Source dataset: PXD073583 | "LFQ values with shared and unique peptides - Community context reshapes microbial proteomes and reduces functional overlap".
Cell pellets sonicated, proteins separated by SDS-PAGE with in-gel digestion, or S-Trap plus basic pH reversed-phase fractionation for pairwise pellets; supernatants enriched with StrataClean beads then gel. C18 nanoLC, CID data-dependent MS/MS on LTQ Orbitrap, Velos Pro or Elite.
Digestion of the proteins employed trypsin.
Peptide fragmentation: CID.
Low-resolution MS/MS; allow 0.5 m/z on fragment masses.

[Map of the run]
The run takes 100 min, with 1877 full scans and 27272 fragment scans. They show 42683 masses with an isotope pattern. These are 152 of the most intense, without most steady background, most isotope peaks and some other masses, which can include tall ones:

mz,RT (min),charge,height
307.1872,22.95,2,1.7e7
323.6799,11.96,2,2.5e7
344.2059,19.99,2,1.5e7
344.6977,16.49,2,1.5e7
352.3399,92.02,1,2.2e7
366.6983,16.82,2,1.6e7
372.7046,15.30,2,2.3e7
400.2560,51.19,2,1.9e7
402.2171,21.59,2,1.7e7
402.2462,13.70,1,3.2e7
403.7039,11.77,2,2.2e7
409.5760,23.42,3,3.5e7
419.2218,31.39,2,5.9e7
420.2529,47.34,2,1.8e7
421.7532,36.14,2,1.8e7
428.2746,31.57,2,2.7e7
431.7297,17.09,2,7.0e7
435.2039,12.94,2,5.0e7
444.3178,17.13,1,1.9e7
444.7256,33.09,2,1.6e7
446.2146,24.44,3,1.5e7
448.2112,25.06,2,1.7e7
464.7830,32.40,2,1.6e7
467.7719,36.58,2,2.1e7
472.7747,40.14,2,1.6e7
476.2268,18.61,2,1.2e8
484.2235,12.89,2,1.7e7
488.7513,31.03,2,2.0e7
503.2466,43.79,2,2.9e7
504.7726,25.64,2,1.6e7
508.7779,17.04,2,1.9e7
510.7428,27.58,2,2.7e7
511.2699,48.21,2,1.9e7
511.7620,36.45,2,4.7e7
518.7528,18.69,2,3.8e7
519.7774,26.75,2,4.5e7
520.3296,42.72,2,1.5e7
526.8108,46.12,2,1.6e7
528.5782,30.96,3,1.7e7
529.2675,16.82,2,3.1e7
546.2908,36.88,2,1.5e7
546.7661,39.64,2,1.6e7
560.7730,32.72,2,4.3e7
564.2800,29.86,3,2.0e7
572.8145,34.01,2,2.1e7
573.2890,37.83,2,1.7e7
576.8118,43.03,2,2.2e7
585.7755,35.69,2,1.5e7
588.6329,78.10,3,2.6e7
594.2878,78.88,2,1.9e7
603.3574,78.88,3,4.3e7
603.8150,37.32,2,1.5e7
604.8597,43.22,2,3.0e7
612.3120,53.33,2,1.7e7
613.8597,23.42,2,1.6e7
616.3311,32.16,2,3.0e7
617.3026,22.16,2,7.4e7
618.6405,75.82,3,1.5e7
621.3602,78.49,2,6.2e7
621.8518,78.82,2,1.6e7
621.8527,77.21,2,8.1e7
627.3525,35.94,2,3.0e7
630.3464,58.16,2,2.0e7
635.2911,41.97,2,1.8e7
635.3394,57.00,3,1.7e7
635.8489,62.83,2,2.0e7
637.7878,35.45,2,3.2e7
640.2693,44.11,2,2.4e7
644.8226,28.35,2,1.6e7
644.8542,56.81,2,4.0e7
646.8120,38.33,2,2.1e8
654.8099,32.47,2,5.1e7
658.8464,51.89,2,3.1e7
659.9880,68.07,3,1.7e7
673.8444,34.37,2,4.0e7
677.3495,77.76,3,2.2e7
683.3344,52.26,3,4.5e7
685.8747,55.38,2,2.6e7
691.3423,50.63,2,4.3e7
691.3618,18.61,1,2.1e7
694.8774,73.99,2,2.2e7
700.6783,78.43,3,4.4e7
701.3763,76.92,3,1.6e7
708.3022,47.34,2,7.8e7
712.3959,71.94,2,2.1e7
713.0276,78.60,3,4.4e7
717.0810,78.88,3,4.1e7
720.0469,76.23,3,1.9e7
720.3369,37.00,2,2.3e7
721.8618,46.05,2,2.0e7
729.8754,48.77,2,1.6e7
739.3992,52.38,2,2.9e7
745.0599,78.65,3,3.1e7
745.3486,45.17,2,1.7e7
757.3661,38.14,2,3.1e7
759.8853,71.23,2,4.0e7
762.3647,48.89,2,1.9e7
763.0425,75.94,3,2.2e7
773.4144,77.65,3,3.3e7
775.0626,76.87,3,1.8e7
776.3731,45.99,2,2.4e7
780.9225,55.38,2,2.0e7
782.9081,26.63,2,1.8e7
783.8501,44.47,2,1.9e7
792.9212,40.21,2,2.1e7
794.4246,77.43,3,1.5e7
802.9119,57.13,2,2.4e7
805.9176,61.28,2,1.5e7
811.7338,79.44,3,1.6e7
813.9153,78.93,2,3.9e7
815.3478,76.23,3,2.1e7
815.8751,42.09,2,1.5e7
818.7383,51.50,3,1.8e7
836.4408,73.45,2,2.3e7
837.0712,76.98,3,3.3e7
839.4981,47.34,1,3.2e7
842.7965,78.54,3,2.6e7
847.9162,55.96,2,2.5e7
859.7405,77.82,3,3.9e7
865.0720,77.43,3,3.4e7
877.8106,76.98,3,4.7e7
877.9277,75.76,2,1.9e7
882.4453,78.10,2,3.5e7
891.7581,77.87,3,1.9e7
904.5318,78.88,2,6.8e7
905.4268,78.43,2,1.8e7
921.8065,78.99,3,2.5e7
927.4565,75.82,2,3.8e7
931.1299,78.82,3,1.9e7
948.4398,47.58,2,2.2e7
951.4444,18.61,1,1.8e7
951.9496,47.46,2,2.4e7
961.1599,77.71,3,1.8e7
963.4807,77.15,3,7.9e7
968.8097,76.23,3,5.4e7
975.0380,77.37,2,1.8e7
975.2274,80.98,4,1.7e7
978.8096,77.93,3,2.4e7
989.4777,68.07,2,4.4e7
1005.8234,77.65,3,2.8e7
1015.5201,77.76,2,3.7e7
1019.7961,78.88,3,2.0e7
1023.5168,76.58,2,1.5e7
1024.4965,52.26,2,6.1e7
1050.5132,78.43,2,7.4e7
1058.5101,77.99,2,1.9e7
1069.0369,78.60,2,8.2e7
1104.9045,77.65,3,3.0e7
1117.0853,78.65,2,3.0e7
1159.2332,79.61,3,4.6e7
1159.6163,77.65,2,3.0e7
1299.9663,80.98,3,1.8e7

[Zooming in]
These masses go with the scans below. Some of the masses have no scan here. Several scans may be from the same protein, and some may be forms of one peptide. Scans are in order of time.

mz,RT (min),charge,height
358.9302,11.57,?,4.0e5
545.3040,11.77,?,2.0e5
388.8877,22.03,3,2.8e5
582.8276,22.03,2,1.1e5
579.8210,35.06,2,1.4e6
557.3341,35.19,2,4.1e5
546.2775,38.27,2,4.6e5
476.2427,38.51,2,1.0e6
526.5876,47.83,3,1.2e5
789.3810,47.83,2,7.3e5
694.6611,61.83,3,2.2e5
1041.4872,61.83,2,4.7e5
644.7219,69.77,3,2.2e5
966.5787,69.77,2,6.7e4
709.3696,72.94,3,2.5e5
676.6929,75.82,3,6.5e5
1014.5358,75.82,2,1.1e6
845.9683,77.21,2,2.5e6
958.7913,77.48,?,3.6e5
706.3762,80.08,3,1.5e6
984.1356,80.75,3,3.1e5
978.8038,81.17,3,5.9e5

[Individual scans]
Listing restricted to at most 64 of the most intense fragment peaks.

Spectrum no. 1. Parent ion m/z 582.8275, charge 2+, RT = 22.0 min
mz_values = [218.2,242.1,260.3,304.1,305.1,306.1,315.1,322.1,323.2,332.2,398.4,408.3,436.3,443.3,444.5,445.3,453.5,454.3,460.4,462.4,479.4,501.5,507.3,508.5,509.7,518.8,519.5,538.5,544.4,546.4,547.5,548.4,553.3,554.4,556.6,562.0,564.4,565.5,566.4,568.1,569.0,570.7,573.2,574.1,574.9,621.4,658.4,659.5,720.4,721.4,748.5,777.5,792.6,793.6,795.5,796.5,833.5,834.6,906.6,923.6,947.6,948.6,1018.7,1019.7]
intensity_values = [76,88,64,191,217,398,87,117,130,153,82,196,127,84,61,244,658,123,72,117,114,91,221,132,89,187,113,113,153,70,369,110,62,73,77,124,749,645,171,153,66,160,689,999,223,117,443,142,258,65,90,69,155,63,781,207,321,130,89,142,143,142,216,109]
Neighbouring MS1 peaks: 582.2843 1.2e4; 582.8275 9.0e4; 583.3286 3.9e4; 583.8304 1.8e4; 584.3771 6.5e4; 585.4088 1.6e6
Candidates:
1. AGIQHNVLNAK	0.99
Identified fragments: y2 at 218.2; y3 at 332.2; y4 at 445.3; y5 at 544.4; y6 at 658.4; y7 at 795.5; y7(2+) at 398.4; y8 at 923.6; y8(2+) at 462.4; y10(2+) at 547.5; b3 at 242.1; b5 at 507.3; b6 at 621.4; b7 at 720.4; b8 at 833.5; b9 at 947.6; b10 at 1018.7; y7-H2O at 777.5; y8-NH3 at 906.6; a5 at 479.4; p-H2O(2+) at 574.1; y6 M+1 at 659.5; b7 M+1 at 721.4; y7 M+1 at 796.5; b8 M+1 at 834.6

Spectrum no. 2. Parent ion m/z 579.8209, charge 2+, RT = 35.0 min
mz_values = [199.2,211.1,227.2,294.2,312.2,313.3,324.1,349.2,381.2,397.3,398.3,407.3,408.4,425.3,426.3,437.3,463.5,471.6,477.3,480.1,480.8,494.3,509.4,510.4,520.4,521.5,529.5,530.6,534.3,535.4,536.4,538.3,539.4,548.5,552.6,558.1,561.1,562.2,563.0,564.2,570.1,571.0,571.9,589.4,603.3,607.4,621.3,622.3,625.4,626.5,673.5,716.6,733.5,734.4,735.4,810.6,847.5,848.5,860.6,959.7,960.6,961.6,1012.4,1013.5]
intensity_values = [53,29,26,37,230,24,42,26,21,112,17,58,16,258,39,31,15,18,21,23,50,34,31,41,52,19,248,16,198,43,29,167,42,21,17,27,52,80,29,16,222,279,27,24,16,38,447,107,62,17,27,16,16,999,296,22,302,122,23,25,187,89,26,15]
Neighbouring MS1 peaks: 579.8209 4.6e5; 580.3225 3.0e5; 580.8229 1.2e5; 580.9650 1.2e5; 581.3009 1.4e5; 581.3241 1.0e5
Candidates:
1. TPLIISGQSDK	0.99
Identified fragments: y3 at 349.2; y4 at 477.3; y5 at 534.3; y6 at 621.3; y7 at 734.4; y8 at 847.5; y9 at 960.6; y9(2+) at 480.8; y10(2+) at 529.5; b2 at 199.2; b3 at 312.2; b4 at 425.3; b5 at 538.3; b6 at 625.4; b8 at 810.6; b10 at 1012.4; y6-H2O at 603.3; b3-H2O at 294.2; b4-H2O at 407.3; b6-H2O at 607.4; a4 at 397.3; a5 at 510.4; p-H2O(2+) at 571.0; b4-H2O M+1 at 408.4; b4 M+1 at 426.3; y5 M+1 at 535.4; b5 M+1 at 539.4; y6 M+1 at 622.3; b6 M+1 at 626.5; y7 M+1 at 735.4; y8 M+1 at 848.5; y9 M+1 at 961.6; b10 M+1 at 1013.5

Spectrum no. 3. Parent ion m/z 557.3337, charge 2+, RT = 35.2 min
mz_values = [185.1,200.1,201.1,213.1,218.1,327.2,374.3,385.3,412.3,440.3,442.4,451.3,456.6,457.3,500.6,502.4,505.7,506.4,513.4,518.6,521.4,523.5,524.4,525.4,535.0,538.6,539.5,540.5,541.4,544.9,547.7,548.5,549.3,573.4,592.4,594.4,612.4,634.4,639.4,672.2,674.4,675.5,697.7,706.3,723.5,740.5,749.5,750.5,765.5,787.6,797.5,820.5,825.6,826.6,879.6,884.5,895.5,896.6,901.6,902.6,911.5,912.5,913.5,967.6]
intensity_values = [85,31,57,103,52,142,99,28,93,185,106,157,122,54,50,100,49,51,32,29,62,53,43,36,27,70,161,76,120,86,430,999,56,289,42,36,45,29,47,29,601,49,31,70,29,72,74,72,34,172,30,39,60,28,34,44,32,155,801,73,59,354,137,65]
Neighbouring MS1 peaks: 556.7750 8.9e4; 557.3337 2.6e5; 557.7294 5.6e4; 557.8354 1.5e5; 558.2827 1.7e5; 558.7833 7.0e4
Candidates:
1. LVNLTAQGVAK	0.99
Identified fragments: y2 at 218.1; y4 at 374.3; y5 at 502.4; y6 at 573.4; y7 at 674.4; y8 at 787.6; y9 at 901.6; y9(2+) at 451.3; b2 at 213.1; b3 at 327.2; b4 at 440.3; b5 at 541.4; b6 at 612.4; b7 at 740.5; b8 at 797.5; b9 at 896.6; b10 at 967.6; y9-NH3 at 884.5; y9-H2O(2+) at 442.4; b6-H2O at 594.4; b7-NH3 at 723.5; b9-NH3 at 879.6; a2 at 185.1; a4 at 412.3; a5 at 513.4; p-H2O(2+) at 548.5; y7 M+1 at 675.5; y9 M+1 at 902.6

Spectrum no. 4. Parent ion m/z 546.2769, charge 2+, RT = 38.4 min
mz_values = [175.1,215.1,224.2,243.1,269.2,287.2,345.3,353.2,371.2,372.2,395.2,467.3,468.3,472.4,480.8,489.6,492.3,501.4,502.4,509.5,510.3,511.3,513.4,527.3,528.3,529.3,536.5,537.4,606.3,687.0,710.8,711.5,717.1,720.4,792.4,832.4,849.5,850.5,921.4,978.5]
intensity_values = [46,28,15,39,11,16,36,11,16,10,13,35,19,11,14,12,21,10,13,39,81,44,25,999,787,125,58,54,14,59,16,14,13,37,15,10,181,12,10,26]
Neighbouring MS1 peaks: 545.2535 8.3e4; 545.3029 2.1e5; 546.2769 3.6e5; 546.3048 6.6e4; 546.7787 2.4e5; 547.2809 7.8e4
Candidates:
1. IEENNFGIR	0.90
Identified fragments: y1 at 175.1; y3 at 345.3; y4 at 492.3; y6 at 720.4; y7 at 849.5; y8 at 978.5; b2 at 243.1; a2 at 215.1; y7 M+1 at 850.5

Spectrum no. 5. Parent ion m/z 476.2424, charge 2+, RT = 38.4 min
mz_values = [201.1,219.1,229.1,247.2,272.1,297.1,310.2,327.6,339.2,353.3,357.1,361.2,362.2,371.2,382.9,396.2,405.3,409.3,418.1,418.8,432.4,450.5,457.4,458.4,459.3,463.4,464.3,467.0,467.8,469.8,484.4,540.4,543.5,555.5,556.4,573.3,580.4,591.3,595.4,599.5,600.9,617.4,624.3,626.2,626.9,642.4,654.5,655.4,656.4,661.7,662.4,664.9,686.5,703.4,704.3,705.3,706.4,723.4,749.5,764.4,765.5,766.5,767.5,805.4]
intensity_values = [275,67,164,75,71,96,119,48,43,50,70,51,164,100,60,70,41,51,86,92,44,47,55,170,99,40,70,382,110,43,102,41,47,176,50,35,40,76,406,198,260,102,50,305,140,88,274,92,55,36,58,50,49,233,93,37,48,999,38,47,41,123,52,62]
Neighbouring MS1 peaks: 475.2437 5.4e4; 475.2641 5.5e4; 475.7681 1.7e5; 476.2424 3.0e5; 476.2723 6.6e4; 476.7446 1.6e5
Candidates:
1. DLQDAVYK	0.85
Identified fragments: y2 at 310.2; y3 at 409.3; y5 at 595.4; y6 at 723.4; y6(2+) at 362.2; y7(2+) at 418.8; b2 at 229.1; b3 at 357.1; b6 at 642.4; b7 at 805.4; y6-NH3 at 706.4; b3-H2O at 339.2; b6-H2O at 624.3; a2 at 201.1; p-H2O(2+) at 467.0

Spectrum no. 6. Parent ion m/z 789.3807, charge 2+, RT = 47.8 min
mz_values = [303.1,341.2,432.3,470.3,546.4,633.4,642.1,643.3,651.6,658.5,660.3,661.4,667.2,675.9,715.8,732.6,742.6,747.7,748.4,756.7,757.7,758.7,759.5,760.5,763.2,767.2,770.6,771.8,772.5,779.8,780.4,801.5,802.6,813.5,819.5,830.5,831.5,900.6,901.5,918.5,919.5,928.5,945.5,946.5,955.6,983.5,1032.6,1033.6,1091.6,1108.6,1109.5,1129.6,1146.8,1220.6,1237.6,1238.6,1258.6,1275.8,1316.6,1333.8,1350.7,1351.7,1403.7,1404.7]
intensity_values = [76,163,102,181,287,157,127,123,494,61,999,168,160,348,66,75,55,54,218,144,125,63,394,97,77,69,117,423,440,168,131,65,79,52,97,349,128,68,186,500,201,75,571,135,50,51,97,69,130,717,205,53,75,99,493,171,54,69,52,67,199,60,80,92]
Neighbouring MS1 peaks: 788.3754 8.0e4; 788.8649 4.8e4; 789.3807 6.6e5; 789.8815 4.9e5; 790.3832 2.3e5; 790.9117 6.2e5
Candidates:
1. NLLEYDAVNNEQR	0.99
Identified fragments: y2 at 303.1; y3 at 432.3; y4 at 546.4; y5 at 660.3; y6 at 759.5; y7 at 830.5; y8 at 945.5; y9 at 1108.6; y10 at 1237.6; y11 at 1350.7; y11(2+) at 675.9; y12(2+) at 732.6; b3 at 341.2; b4 at 470.3; b5 at 633.4; b6 at 748.4; b7 at 819.5; b8 at 918.5; b9 at 1032.6; b10 at 1146.8; b11 at 1275.8; b12 at 1403.7; y7-NH3 at 813.5; y8-NH3 at 928.5; y9-NH3 at 1091.6; y10-NH3 at 1220.6; y11-NH3 at 1333.8; b7-H2O at 801.5; b7-NH3 at 802.6; b8-H2O at 900.6; b8-NH3 at 901.5; b10-NH3 at 1129.6; b11-NH3 at 1258.6; p-H2O(2+) at 780.4; y5 M+1 at 661.4; y6 M+1 at 760.5; y7 M+1 at 831.5; b8 M+1 at 919.5; y8 M+1 at 946.5; b9 M+1 at 1033.6; y9 M+1 at 1109.5; y10 M+1 at 1238.6; y11 M+1 at 1351.7

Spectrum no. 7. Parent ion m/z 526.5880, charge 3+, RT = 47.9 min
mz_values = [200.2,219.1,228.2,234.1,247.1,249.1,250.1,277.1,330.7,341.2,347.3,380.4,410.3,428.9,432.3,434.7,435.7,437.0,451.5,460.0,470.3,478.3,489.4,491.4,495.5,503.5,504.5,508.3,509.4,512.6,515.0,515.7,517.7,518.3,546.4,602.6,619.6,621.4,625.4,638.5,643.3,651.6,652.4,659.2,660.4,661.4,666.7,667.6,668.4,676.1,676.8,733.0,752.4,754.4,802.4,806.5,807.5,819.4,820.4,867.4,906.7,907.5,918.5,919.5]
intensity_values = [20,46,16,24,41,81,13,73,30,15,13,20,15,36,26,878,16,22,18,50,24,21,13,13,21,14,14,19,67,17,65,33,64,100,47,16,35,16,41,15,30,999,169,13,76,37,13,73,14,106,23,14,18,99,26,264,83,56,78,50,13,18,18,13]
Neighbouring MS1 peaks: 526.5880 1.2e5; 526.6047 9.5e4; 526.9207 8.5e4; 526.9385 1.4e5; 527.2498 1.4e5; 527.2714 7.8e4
Same neutral mass as scan 6, at another charge and at about the same time. Recurring here: scan 6's b4, b7, y3, y4, y5 and y11(2+).
Candidates:
1. NLLEYDAVNNEQR	0.90
Identified fragments: y3 at 432.3; y4 at 546.4; y5 at 660.4; y5(2+) at 330.7; y6(2+) at 380.4; y10(2+) at 619.6; y11(2+) at 676.1; b4 at 470.3; b7 at 819.4; b8(2+) at 460.0; y5-NH3 at 643.3; y5 M+1 at 661.4

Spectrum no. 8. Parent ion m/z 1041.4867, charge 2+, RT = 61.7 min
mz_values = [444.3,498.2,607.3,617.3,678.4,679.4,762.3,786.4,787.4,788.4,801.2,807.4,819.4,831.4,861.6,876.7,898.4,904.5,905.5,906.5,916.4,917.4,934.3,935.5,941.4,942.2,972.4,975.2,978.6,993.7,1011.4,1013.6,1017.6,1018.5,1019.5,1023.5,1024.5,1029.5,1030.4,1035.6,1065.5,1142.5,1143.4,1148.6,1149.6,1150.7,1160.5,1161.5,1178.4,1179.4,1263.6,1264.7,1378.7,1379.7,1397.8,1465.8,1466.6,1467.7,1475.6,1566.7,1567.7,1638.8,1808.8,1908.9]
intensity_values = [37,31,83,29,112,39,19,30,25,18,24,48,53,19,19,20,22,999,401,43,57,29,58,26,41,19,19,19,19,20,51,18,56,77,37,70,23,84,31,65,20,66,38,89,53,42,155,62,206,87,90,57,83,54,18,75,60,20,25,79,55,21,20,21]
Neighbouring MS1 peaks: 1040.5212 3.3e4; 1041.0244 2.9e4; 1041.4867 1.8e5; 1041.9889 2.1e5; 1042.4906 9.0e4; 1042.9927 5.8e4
Candidates:
1. LSEGETSDDIMPEAYAVVR	0.99
Identified fragments: y4 at 444.3; y5 at 607.3; y6 at 678.4; y7 at 807.4; y8 at 904.5; y9 at 1035.6; y10 at 1148.6; y11 at 1263.6; y12 at 1378.7; y13 at 1465.8; y14 at 1566.7; y17(2+) at 941.4; b6 at 617.3; b8 at 819.4; b9 at 934.3; b11 at 1178.4; b14 at 1475.6; b15 at 1638.8; b17 at 1808.8; y9-H2O at 1017.6; y9-NH3 at 1018.5; b5-H2O at 498.2; b8-H2O at 801.2; b9-H2O at 916.4; b10-H2O at 1029.5; b11-H2O at 1160.5; y6 M+1 at 679.4; y8 M+1 at 905.5; b9-H2O M+1 at 917.4; b9 M+1 at 935.5; y10 M+1 at 1149.6; b11 M+1 at 1179.4; y11 M+1 at 1264.7; y12 M+1 at 1379.7; y13 M+1 at 1466.6; y14 M+1 at 1567.7

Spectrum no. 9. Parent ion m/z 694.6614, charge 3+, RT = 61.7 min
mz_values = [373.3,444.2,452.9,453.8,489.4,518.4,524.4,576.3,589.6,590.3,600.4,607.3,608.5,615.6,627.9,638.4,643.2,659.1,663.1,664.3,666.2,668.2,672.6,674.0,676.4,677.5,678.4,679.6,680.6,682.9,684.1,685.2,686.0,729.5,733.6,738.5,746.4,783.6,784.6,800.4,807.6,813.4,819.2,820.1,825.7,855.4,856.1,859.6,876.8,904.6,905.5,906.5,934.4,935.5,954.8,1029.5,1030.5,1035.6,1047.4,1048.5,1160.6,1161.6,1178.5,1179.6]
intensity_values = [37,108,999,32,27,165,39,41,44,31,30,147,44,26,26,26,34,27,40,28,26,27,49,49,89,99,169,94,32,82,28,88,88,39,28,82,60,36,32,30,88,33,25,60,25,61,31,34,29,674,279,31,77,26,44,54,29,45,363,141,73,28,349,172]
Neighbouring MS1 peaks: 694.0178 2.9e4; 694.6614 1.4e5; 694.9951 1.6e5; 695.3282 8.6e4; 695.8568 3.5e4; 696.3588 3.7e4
The same neutral mass as scan 8, in a different charge state and at about the same time. Recurring here: scan 8's b9, b11, y4, y5, y6, y7, y8 and y9.
Candidates:
1. LSEGETSDDIMPEAYAVVR	0.99
Identified fragments: y3 at 373.3; y4 at 444.2; y5 at 607.3; y6 at 678.4; y7 at 807.6; y8 at 904.6; y8(2+) at 452.9; y9 at 1035.6; y9(2+) at 518.4; b9 at 934.4; b10 at 1047.4; b10(2+) at 524.4; b11 at 1178.5; b12(2+) at 638.4; b14(2+) at 738.5; b16(2+) at 855.4; a7 at 676.4; y5 M+1 at 608.5; y6 M+1 at 679.6; y8 M+1 at 905.5; b9 M+1 at 935.5; b10 M+1 at 1048.5; b11 M+1 at 1179.6

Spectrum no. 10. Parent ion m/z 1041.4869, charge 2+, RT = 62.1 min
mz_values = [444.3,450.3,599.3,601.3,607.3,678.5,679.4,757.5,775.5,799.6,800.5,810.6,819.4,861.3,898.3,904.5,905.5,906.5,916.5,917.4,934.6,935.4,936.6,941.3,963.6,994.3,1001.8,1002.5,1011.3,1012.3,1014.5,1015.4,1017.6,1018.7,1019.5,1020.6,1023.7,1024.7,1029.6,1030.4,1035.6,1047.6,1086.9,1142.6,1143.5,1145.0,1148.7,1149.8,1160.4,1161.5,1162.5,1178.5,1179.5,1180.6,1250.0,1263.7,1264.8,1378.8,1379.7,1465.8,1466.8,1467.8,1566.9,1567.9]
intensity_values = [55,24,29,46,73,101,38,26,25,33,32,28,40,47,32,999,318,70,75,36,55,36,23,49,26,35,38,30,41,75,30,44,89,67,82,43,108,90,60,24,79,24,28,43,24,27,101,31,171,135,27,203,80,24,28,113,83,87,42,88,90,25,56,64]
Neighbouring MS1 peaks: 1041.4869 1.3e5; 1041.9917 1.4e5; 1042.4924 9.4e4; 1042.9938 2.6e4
The same precursor as scan 8 and at about the same time. The peaks in common include that scan's y6, y8, y9, y10, y11, y12, y13 and y14.
Candidates:
1. LSEGETSDDIMPEAYAVVR	0.99
Identified fragments: y4 at 444.3; y5 at 607.3; y6 at 678.5; y8 at 904.5; y9 at 1035.6; y10 at 1148.7; y11 at 1263.7; y12 at 1378.8; y13 at 1465.8; y14 at 1566.9; b8 at 819.4; b10 at 1047.6; b11 at 1178.5; y9-H2O at 1017.6; b6-H2O at 599.3; b9-H2O at 916.5; b10-H2O at 1029.6; b11-H2O at 1160.4; a10 at 1019.5; y6 M+1 at 679.4; y8 M+1 at 905.5; b9-H2O M+1 at 917.4; y9-H2O M+1 at 1018.7; y10 M+1 at 1149.8; b11-H2O M+1 at 1161.5; b11 M+1 at 1179.5; y11 M+1 at 1264.8; y12 M+1 at 1379.7; y13 M+1 at 1466.8; y14 M+1 at 1567.9

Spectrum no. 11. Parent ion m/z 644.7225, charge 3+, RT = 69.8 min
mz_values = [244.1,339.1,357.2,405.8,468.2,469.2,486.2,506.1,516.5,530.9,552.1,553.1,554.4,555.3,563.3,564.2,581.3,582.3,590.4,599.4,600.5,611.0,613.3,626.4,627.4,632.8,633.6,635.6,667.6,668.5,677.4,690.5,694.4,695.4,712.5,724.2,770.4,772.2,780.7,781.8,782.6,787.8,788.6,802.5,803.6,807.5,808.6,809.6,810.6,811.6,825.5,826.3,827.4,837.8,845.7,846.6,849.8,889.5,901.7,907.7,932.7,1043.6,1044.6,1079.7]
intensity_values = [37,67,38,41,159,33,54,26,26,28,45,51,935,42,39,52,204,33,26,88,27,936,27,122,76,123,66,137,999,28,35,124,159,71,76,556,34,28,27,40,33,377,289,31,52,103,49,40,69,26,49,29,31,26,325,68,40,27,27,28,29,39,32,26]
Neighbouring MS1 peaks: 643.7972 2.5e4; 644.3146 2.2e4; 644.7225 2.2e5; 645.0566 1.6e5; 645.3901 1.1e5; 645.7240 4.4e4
Candidates:
1. ELNELLLPTVPLKPVTR	0.99
Identified fragments: y7 at 810.6; y9(2+) at 506.1; y10(2+) at 554.4; y11(2+) at 611.0; y12(2+) at 667.6; y13(2+) at 724.2; y15(2+) at 845.7; b4 at 486.2; b5 at 599.4; b6 at 712.5; b7 at 825.5; b4-H2O at 468.2; b5-H2O at 581.3; b6-H2O at 694.4; b7-H2O at 807.5; b7-H2O M+1 at 808.6; y7 M+1 at 811.6

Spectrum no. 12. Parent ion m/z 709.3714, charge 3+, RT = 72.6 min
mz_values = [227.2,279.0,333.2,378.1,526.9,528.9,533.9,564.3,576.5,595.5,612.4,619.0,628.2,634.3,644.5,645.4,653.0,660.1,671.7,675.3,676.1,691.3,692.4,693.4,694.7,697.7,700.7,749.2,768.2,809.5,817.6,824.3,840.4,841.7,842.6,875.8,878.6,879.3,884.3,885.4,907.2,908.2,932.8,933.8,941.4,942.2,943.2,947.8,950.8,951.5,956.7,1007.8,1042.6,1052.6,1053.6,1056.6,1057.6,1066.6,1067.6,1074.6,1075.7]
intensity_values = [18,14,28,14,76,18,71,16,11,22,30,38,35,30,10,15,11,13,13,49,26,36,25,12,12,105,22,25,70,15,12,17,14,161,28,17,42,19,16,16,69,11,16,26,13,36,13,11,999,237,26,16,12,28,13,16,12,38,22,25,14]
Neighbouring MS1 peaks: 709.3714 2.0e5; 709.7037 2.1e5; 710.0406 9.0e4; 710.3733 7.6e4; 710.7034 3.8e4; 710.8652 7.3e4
Candidates:
1. LISMFNALGIPEGQEIEHK	0.99
Identified fragments: y9 at 1066.6; y9(2+) at 533.9; y11(2+) at 619.0; y12(2+) at 675.3; y14(2+) at 768.2; y15(2+) at 841.7; y16(2+) at 907.2; y17(2+) at 950.8; y9 M+1 at 1067.6

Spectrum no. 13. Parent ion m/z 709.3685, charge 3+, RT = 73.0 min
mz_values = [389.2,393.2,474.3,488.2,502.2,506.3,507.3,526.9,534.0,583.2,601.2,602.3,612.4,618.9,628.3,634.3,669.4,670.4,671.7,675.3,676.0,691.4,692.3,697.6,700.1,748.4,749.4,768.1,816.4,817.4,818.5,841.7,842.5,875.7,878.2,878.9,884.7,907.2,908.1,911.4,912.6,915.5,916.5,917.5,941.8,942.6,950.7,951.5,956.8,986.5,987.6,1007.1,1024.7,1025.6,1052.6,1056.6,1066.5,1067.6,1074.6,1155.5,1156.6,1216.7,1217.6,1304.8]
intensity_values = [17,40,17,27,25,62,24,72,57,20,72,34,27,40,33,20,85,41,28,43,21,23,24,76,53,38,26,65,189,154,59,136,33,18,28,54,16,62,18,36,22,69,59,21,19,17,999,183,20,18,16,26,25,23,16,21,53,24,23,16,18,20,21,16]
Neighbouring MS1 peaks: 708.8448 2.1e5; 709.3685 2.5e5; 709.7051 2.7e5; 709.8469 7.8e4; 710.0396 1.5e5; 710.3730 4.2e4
The same precursor as scan 12 and at about the same time. Shared peaks include that scan's y9, y9(2+), y11(2+), y14(2+), y15(2+), y16(2+) and y17(2+).
Candidates:
1. LISMFNALGIPEGQEIEHK	0.90
Identified fragments: y9 at 1066.5; y9(2+) at 534.0; y11(2+) at 618.9; y14(2+) at 768.1; y15(2+) at 841.7; y16(2+) at 907.2; y17(2+) at 950.7; y18(2+) at 1007.1; y9 M+1 at 1067.6

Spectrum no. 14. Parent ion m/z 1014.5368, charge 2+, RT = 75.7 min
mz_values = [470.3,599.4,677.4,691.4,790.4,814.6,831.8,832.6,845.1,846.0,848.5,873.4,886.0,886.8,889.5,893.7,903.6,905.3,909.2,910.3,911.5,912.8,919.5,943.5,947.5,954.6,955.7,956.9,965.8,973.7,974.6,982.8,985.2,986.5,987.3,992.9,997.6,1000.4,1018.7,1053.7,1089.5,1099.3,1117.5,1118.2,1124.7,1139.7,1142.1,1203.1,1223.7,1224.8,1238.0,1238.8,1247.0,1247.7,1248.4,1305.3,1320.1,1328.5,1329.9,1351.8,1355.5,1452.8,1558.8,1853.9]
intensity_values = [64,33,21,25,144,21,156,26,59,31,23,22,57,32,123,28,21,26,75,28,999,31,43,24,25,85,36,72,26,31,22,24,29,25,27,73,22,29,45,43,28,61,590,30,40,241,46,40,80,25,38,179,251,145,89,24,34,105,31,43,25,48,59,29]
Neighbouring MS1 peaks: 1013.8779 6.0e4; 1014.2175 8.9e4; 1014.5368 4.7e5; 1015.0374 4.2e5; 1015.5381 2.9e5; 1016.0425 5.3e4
Candidates:
1. DIYALDVVEVPTNEPVVR	0.99
Identified fragments: y4 at 470.3; y5 at 599.4; y7 at 814.6; y8 at 911.5; y10 at 1139.7; y11 at 1238.8; y13 at 1452.8; b6 at 691.4; b7 at 790.4; b8 at 889.5; b10 at 1117.5; b14 at 1558.8; b17 at 1853.9

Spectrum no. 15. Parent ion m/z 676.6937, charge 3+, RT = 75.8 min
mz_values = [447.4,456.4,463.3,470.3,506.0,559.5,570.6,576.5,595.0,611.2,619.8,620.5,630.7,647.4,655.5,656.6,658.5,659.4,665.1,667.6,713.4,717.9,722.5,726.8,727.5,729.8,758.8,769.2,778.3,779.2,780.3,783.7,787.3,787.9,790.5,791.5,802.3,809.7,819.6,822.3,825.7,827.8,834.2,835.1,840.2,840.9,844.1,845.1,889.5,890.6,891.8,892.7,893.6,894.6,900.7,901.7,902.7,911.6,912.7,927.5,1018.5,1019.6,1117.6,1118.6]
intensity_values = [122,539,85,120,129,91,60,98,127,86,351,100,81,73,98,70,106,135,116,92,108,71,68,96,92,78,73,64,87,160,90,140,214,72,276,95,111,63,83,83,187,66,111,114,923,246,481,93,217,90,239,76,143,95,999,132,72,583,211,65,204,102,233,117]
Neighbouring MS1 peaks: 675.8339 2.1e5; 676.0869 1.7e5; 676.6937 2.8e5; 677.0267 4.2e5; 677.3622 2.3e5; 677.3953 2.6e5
Same neutral mass as scan 14, in a different charge state and at about the same time. Recurring here: scan 14's b7, b8, b10, y4 and y8.
Candidates:
1. DIYALDVVEVPTNEPVVR	0.99
Identified fragments: y4 at 470.3; y6 at 713.4; y8 at 911.6; y8(2+) at 456.4; y9(2+) at 506.0; y10(2+) at 570.6; y11(2+) at 619.8; y14(2+) at 783.7; y16(2+) at 900.7; b4 at 463.3; b7 at 790.5; b8 at 889.5; b9 at 1018.5; b10 at 1117.6; b10(2+) at 559.5; b12(2+) at 658.5; b17(2+) at 927.5; y13-H2O(2+) at 717.9; b7 M+1 at 791.5; b8 M+1 at 890.6; y8 M+1 at 912.7; b9 M+1 at 1019.6; b10 M+1 at 1118.6

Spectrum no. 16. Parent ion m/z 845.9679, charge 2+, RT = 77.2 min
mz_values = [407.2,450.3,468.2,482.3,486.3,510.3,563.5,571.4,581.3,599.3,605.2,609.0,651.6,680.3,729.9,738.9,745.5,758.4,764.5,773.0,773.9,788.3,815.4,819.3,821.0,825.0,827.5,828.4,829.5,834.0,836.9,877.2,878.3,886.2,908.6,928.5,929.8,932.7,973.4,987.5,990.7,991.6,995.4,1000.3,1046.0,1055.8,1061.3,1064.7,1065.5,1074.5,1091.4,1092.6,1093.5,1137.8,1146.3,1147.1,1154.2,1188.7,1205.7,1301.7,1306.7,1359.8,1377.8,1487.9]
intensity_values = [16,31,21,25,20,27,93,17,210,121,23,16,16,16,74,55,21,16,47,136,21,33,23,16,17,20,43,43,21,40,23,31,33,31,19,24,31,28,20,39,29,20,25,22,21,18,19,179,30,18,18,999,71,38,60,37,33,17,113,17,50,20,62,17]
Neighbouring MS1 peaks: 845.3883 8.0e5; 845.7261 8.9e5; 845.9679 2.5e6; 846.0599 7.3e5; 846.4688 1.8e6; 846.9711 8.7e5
Candidates:
1. TLVATLPSYLDALEGK	0.99
Identified fragments: y7 at 745.5; y10 at 1092.6; y11 at 1205.7; y12 at 1306.7; y13 at 1377.8; y14(2+) at 738.9; b5 at 486.3; b6 at 599.3; y10-H2O at 1074.5; y13-H2O at 1359.8; y14-H2O(2+) at 729.9; b6-H2O at 581.3; b9-H2O at 928.5; y10 M+1 at 1093.5

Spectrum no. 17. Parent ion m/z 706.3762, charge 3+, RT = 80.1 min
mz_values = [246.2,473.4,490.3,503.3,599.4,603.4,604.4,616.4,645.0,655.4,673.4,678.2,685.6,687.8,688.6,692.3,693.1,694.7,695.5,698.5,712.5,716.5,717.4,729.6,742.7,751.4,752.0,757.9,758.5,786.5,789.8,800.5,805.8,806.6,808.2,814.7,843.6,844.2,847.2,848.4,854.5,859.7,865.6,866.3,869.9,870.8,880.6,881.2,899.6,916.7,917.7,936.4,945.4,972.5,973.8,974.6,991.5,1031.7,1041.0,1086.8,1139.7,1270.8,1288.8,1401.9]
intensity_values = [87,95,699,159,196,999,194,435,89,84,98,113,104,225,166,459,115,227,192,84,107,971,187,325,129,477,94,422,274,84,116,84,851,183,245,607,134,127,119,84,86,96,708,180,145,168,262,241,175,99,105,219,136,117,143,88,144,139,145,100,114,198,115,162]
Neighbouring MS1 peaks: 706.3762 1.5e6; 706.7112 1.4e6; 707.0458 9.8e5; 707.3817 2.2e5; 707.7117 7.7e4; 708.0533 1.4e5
Candidates:
1. GLNFAIIDEIDSILIDEAR	0.99
Identified fragments: y2 at 246.2; y4 at 490.3; y5 at 603.4; y6 at 716.5; y9 at 1031.7; y13(2+) at 751.4; y14(2+) at 808.2; y15(2+) at 843.6; b5 at 503.3; b6 at 616.4; b7 at 729.6; b10 at 1086.8; b12 at 1288.8; b12(2+) at 645.0; b13 at 1401.9; b14(2+) at 757.9; b15(2+) at 814.7; b17(2+) at 936.4; y6-H2O at 698.5; y8-NH3 at 899.6; b13-H2O(2+) at 692.3; b15-H2O(2+) at 805.8; y5 M+1 at 604.4; y6 M+1 at 717.4

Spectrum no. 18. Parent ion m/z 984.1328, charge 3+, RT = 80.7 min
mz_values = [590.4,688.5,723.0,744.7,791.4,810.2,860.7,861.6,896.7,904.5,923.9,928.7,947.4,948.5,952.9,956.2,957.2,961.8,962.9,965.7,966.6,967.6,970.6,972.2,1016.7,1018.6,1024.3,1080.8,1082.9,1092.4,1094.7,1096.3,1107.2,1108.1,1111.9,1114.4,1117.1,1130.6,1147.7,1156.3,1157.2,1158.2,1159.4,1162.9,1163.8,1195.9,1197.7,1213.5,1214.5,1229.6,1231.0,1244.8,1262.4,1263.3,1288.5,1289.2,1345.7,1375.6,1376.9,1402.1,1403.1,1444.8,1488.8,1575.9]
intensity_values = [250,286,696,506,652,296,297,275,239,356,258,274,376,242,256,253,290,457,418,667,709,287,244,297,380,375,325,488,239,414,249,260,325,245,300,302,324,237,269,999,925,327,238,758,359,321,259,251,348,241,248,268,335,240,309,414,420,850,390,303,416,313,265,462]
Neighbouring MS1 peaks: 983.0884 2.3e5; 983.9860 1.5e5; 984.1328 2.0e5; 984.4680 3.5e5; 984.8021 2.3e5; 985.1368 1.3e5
Candidates:
1. M[+15.9949]ITDIVEESIDTVIGDGQNIDDWDLK	0.90
Identified fragments: y6 at 791.4; y7 at 904.5; y8 at 1018.6; y12 at 1375.6; y12(2+) at 688.5; y13 at 1488.8; y13(2+) at 744.7; y24(2+) at 1345.7; y25(2+) at 1402.1; b5 at 590.4; b8 at 947.4; b10 at 1147.7; b14 at 1575.9; b19(2+) at 1024.3; b20(2+) at 1080.8; b22(2+) at 1195.9; b23(2+) at 1288.5; b25(2+) at 1403.1; b13-H2O(2+) at 723.0; b8 M+1 at 948.5

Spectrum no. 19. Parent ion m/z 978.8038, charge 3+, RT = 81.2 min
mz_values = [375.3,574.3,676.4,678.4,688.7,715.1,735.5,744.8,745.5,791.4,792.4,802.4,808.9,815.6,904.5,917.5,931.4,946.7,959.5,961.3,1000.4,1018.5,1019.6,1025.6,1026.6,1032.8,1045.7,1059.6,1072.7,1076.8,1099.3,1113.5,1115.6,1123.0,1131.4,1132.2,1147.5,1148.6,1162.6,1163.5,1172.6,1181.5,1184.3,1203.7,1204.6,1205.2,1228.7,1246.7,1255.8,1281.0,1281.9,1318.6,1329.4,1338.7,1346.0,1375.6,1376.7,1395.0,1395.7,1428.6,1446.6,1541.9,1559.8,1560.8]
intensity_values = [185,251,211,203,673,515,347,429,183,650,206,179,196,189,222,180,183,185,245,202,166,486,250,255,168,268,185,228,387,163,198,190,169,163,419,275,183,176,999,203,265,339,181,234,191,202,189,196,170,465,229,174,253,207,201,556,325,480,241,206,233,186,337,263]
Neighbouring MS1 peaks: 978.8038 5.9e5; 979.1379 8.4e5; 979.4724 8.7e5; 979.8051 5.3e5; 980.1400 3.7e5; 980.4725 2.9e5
Compared with scan 18, this peptide measures about 15.99 Da lighter. The peaks in common include scan 18's y6, y7, y12, y13(2+) and y24(2+). Moved by the same mass, divided by the ion's charge: scan 18's b5 to 574.3, b8 to 931.4, b14 to 1559.8, b20(2+) to 1072.7, b23(2+) to 1281.0.
Candidates:
1. MITDIVEESIDTVIGDGQNIDDWDLK	0.99
Identified fragments: y3 at 375.3; y5 at 676.4; y6 at 791.4; y7 at 904.5; y10 at 1203.7; y11 at 1318.6; y12 at 1375.6; y13(2+) at 744.8; y20(2+) at 1131.4; y21(2+) at 1181.5; y24(2+) at 1346.0; b5 at 574.3; b7 at 802.4; b8 at 931.4; b11 at 1246.7; b13 at 1446.6; b14 at 1559.8; b15(2+) at 808.9; b20(2+) at 1072.7; b23(2+) at 1281.0; b25(2+) at 1395.0; b10-H2O at 1113.5; b13-H2O(2+) at 715.1; y17(2+) or b18(2+) at 959.5; b9-H2O or y8-H2O at 1000.4; y8 or b9 at 1018.5; b11-H2O or y22-H2O(2+) at 1228.7; y6 M+1 at 792.4; y10 M+1 at 1204.6; y12 M+1 at 1376.7; b14 M+1 at 1560.8

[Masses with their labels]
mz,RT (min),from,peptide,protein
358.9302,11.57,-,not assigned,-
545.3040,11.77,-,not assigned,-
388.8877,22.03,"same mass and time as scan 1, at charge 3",AGIQHNVLNAK,secA
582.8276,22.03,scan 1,AGIQHNVLNAK,secA
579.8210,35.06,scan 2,TPLIISGQSDK,secA
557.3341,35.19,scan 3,LVNLTAQGVAK,secA
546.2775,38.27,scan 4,IEENNFGIR,secA
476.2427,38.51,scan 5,DLQDAVYK,secA
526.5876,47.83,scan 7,NLLEYDAVNNEQR,secA
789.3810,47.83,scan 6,NLLEYDAVNNEQR,secA
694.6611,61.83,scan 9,LSEGETSDDIMPEAYAVVR,secA
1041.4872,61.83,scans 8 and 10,LSEGETSDDIMPEAYAVVR,secA
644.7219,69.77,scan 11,ELNELLLPTVPLKPVTR,secA
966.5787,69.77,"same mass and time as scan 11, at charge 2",ELNELLLPTVPLKPVTR,secA
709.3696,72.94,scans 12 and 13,LISMFNALGIPEGQEIEHK,secA
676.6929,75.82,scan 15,DIYALDVVEVPTNEPVVR,secA
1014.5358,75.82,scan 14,DIYALDVVEVPTNEPVVR,secA
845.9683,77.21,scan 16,TLVATLPSYLDALEGK,secA
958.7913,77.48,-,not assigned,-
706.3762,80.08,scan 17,GLNFAIIDEIDSILIDEAR,secA
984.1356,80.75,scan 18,M[+15.9949]ITDIVEESIDTVIGDGQNIDDWDLK,secA
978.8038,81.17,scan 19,MITDIVEESIDTVIGDGQNIDDWDLK,secA

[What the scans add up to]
- Scans 1, 2, 3, 4, 5, 6, 7, 8, 9, 10, 11, 12, 13, 14, 15, 16, 17, 18 and 19: 13 peptides of Protein translocase subunit SecA (secA, A0A1M5ZS08, Butyrivibrio fibrisolvens). These scans cover residues 52-70, 107-122, 200-229, 278-288, 403-420, 422-429, 472-482, 574-592, 605-613, 615-627 and 650-692 of its 858 residues.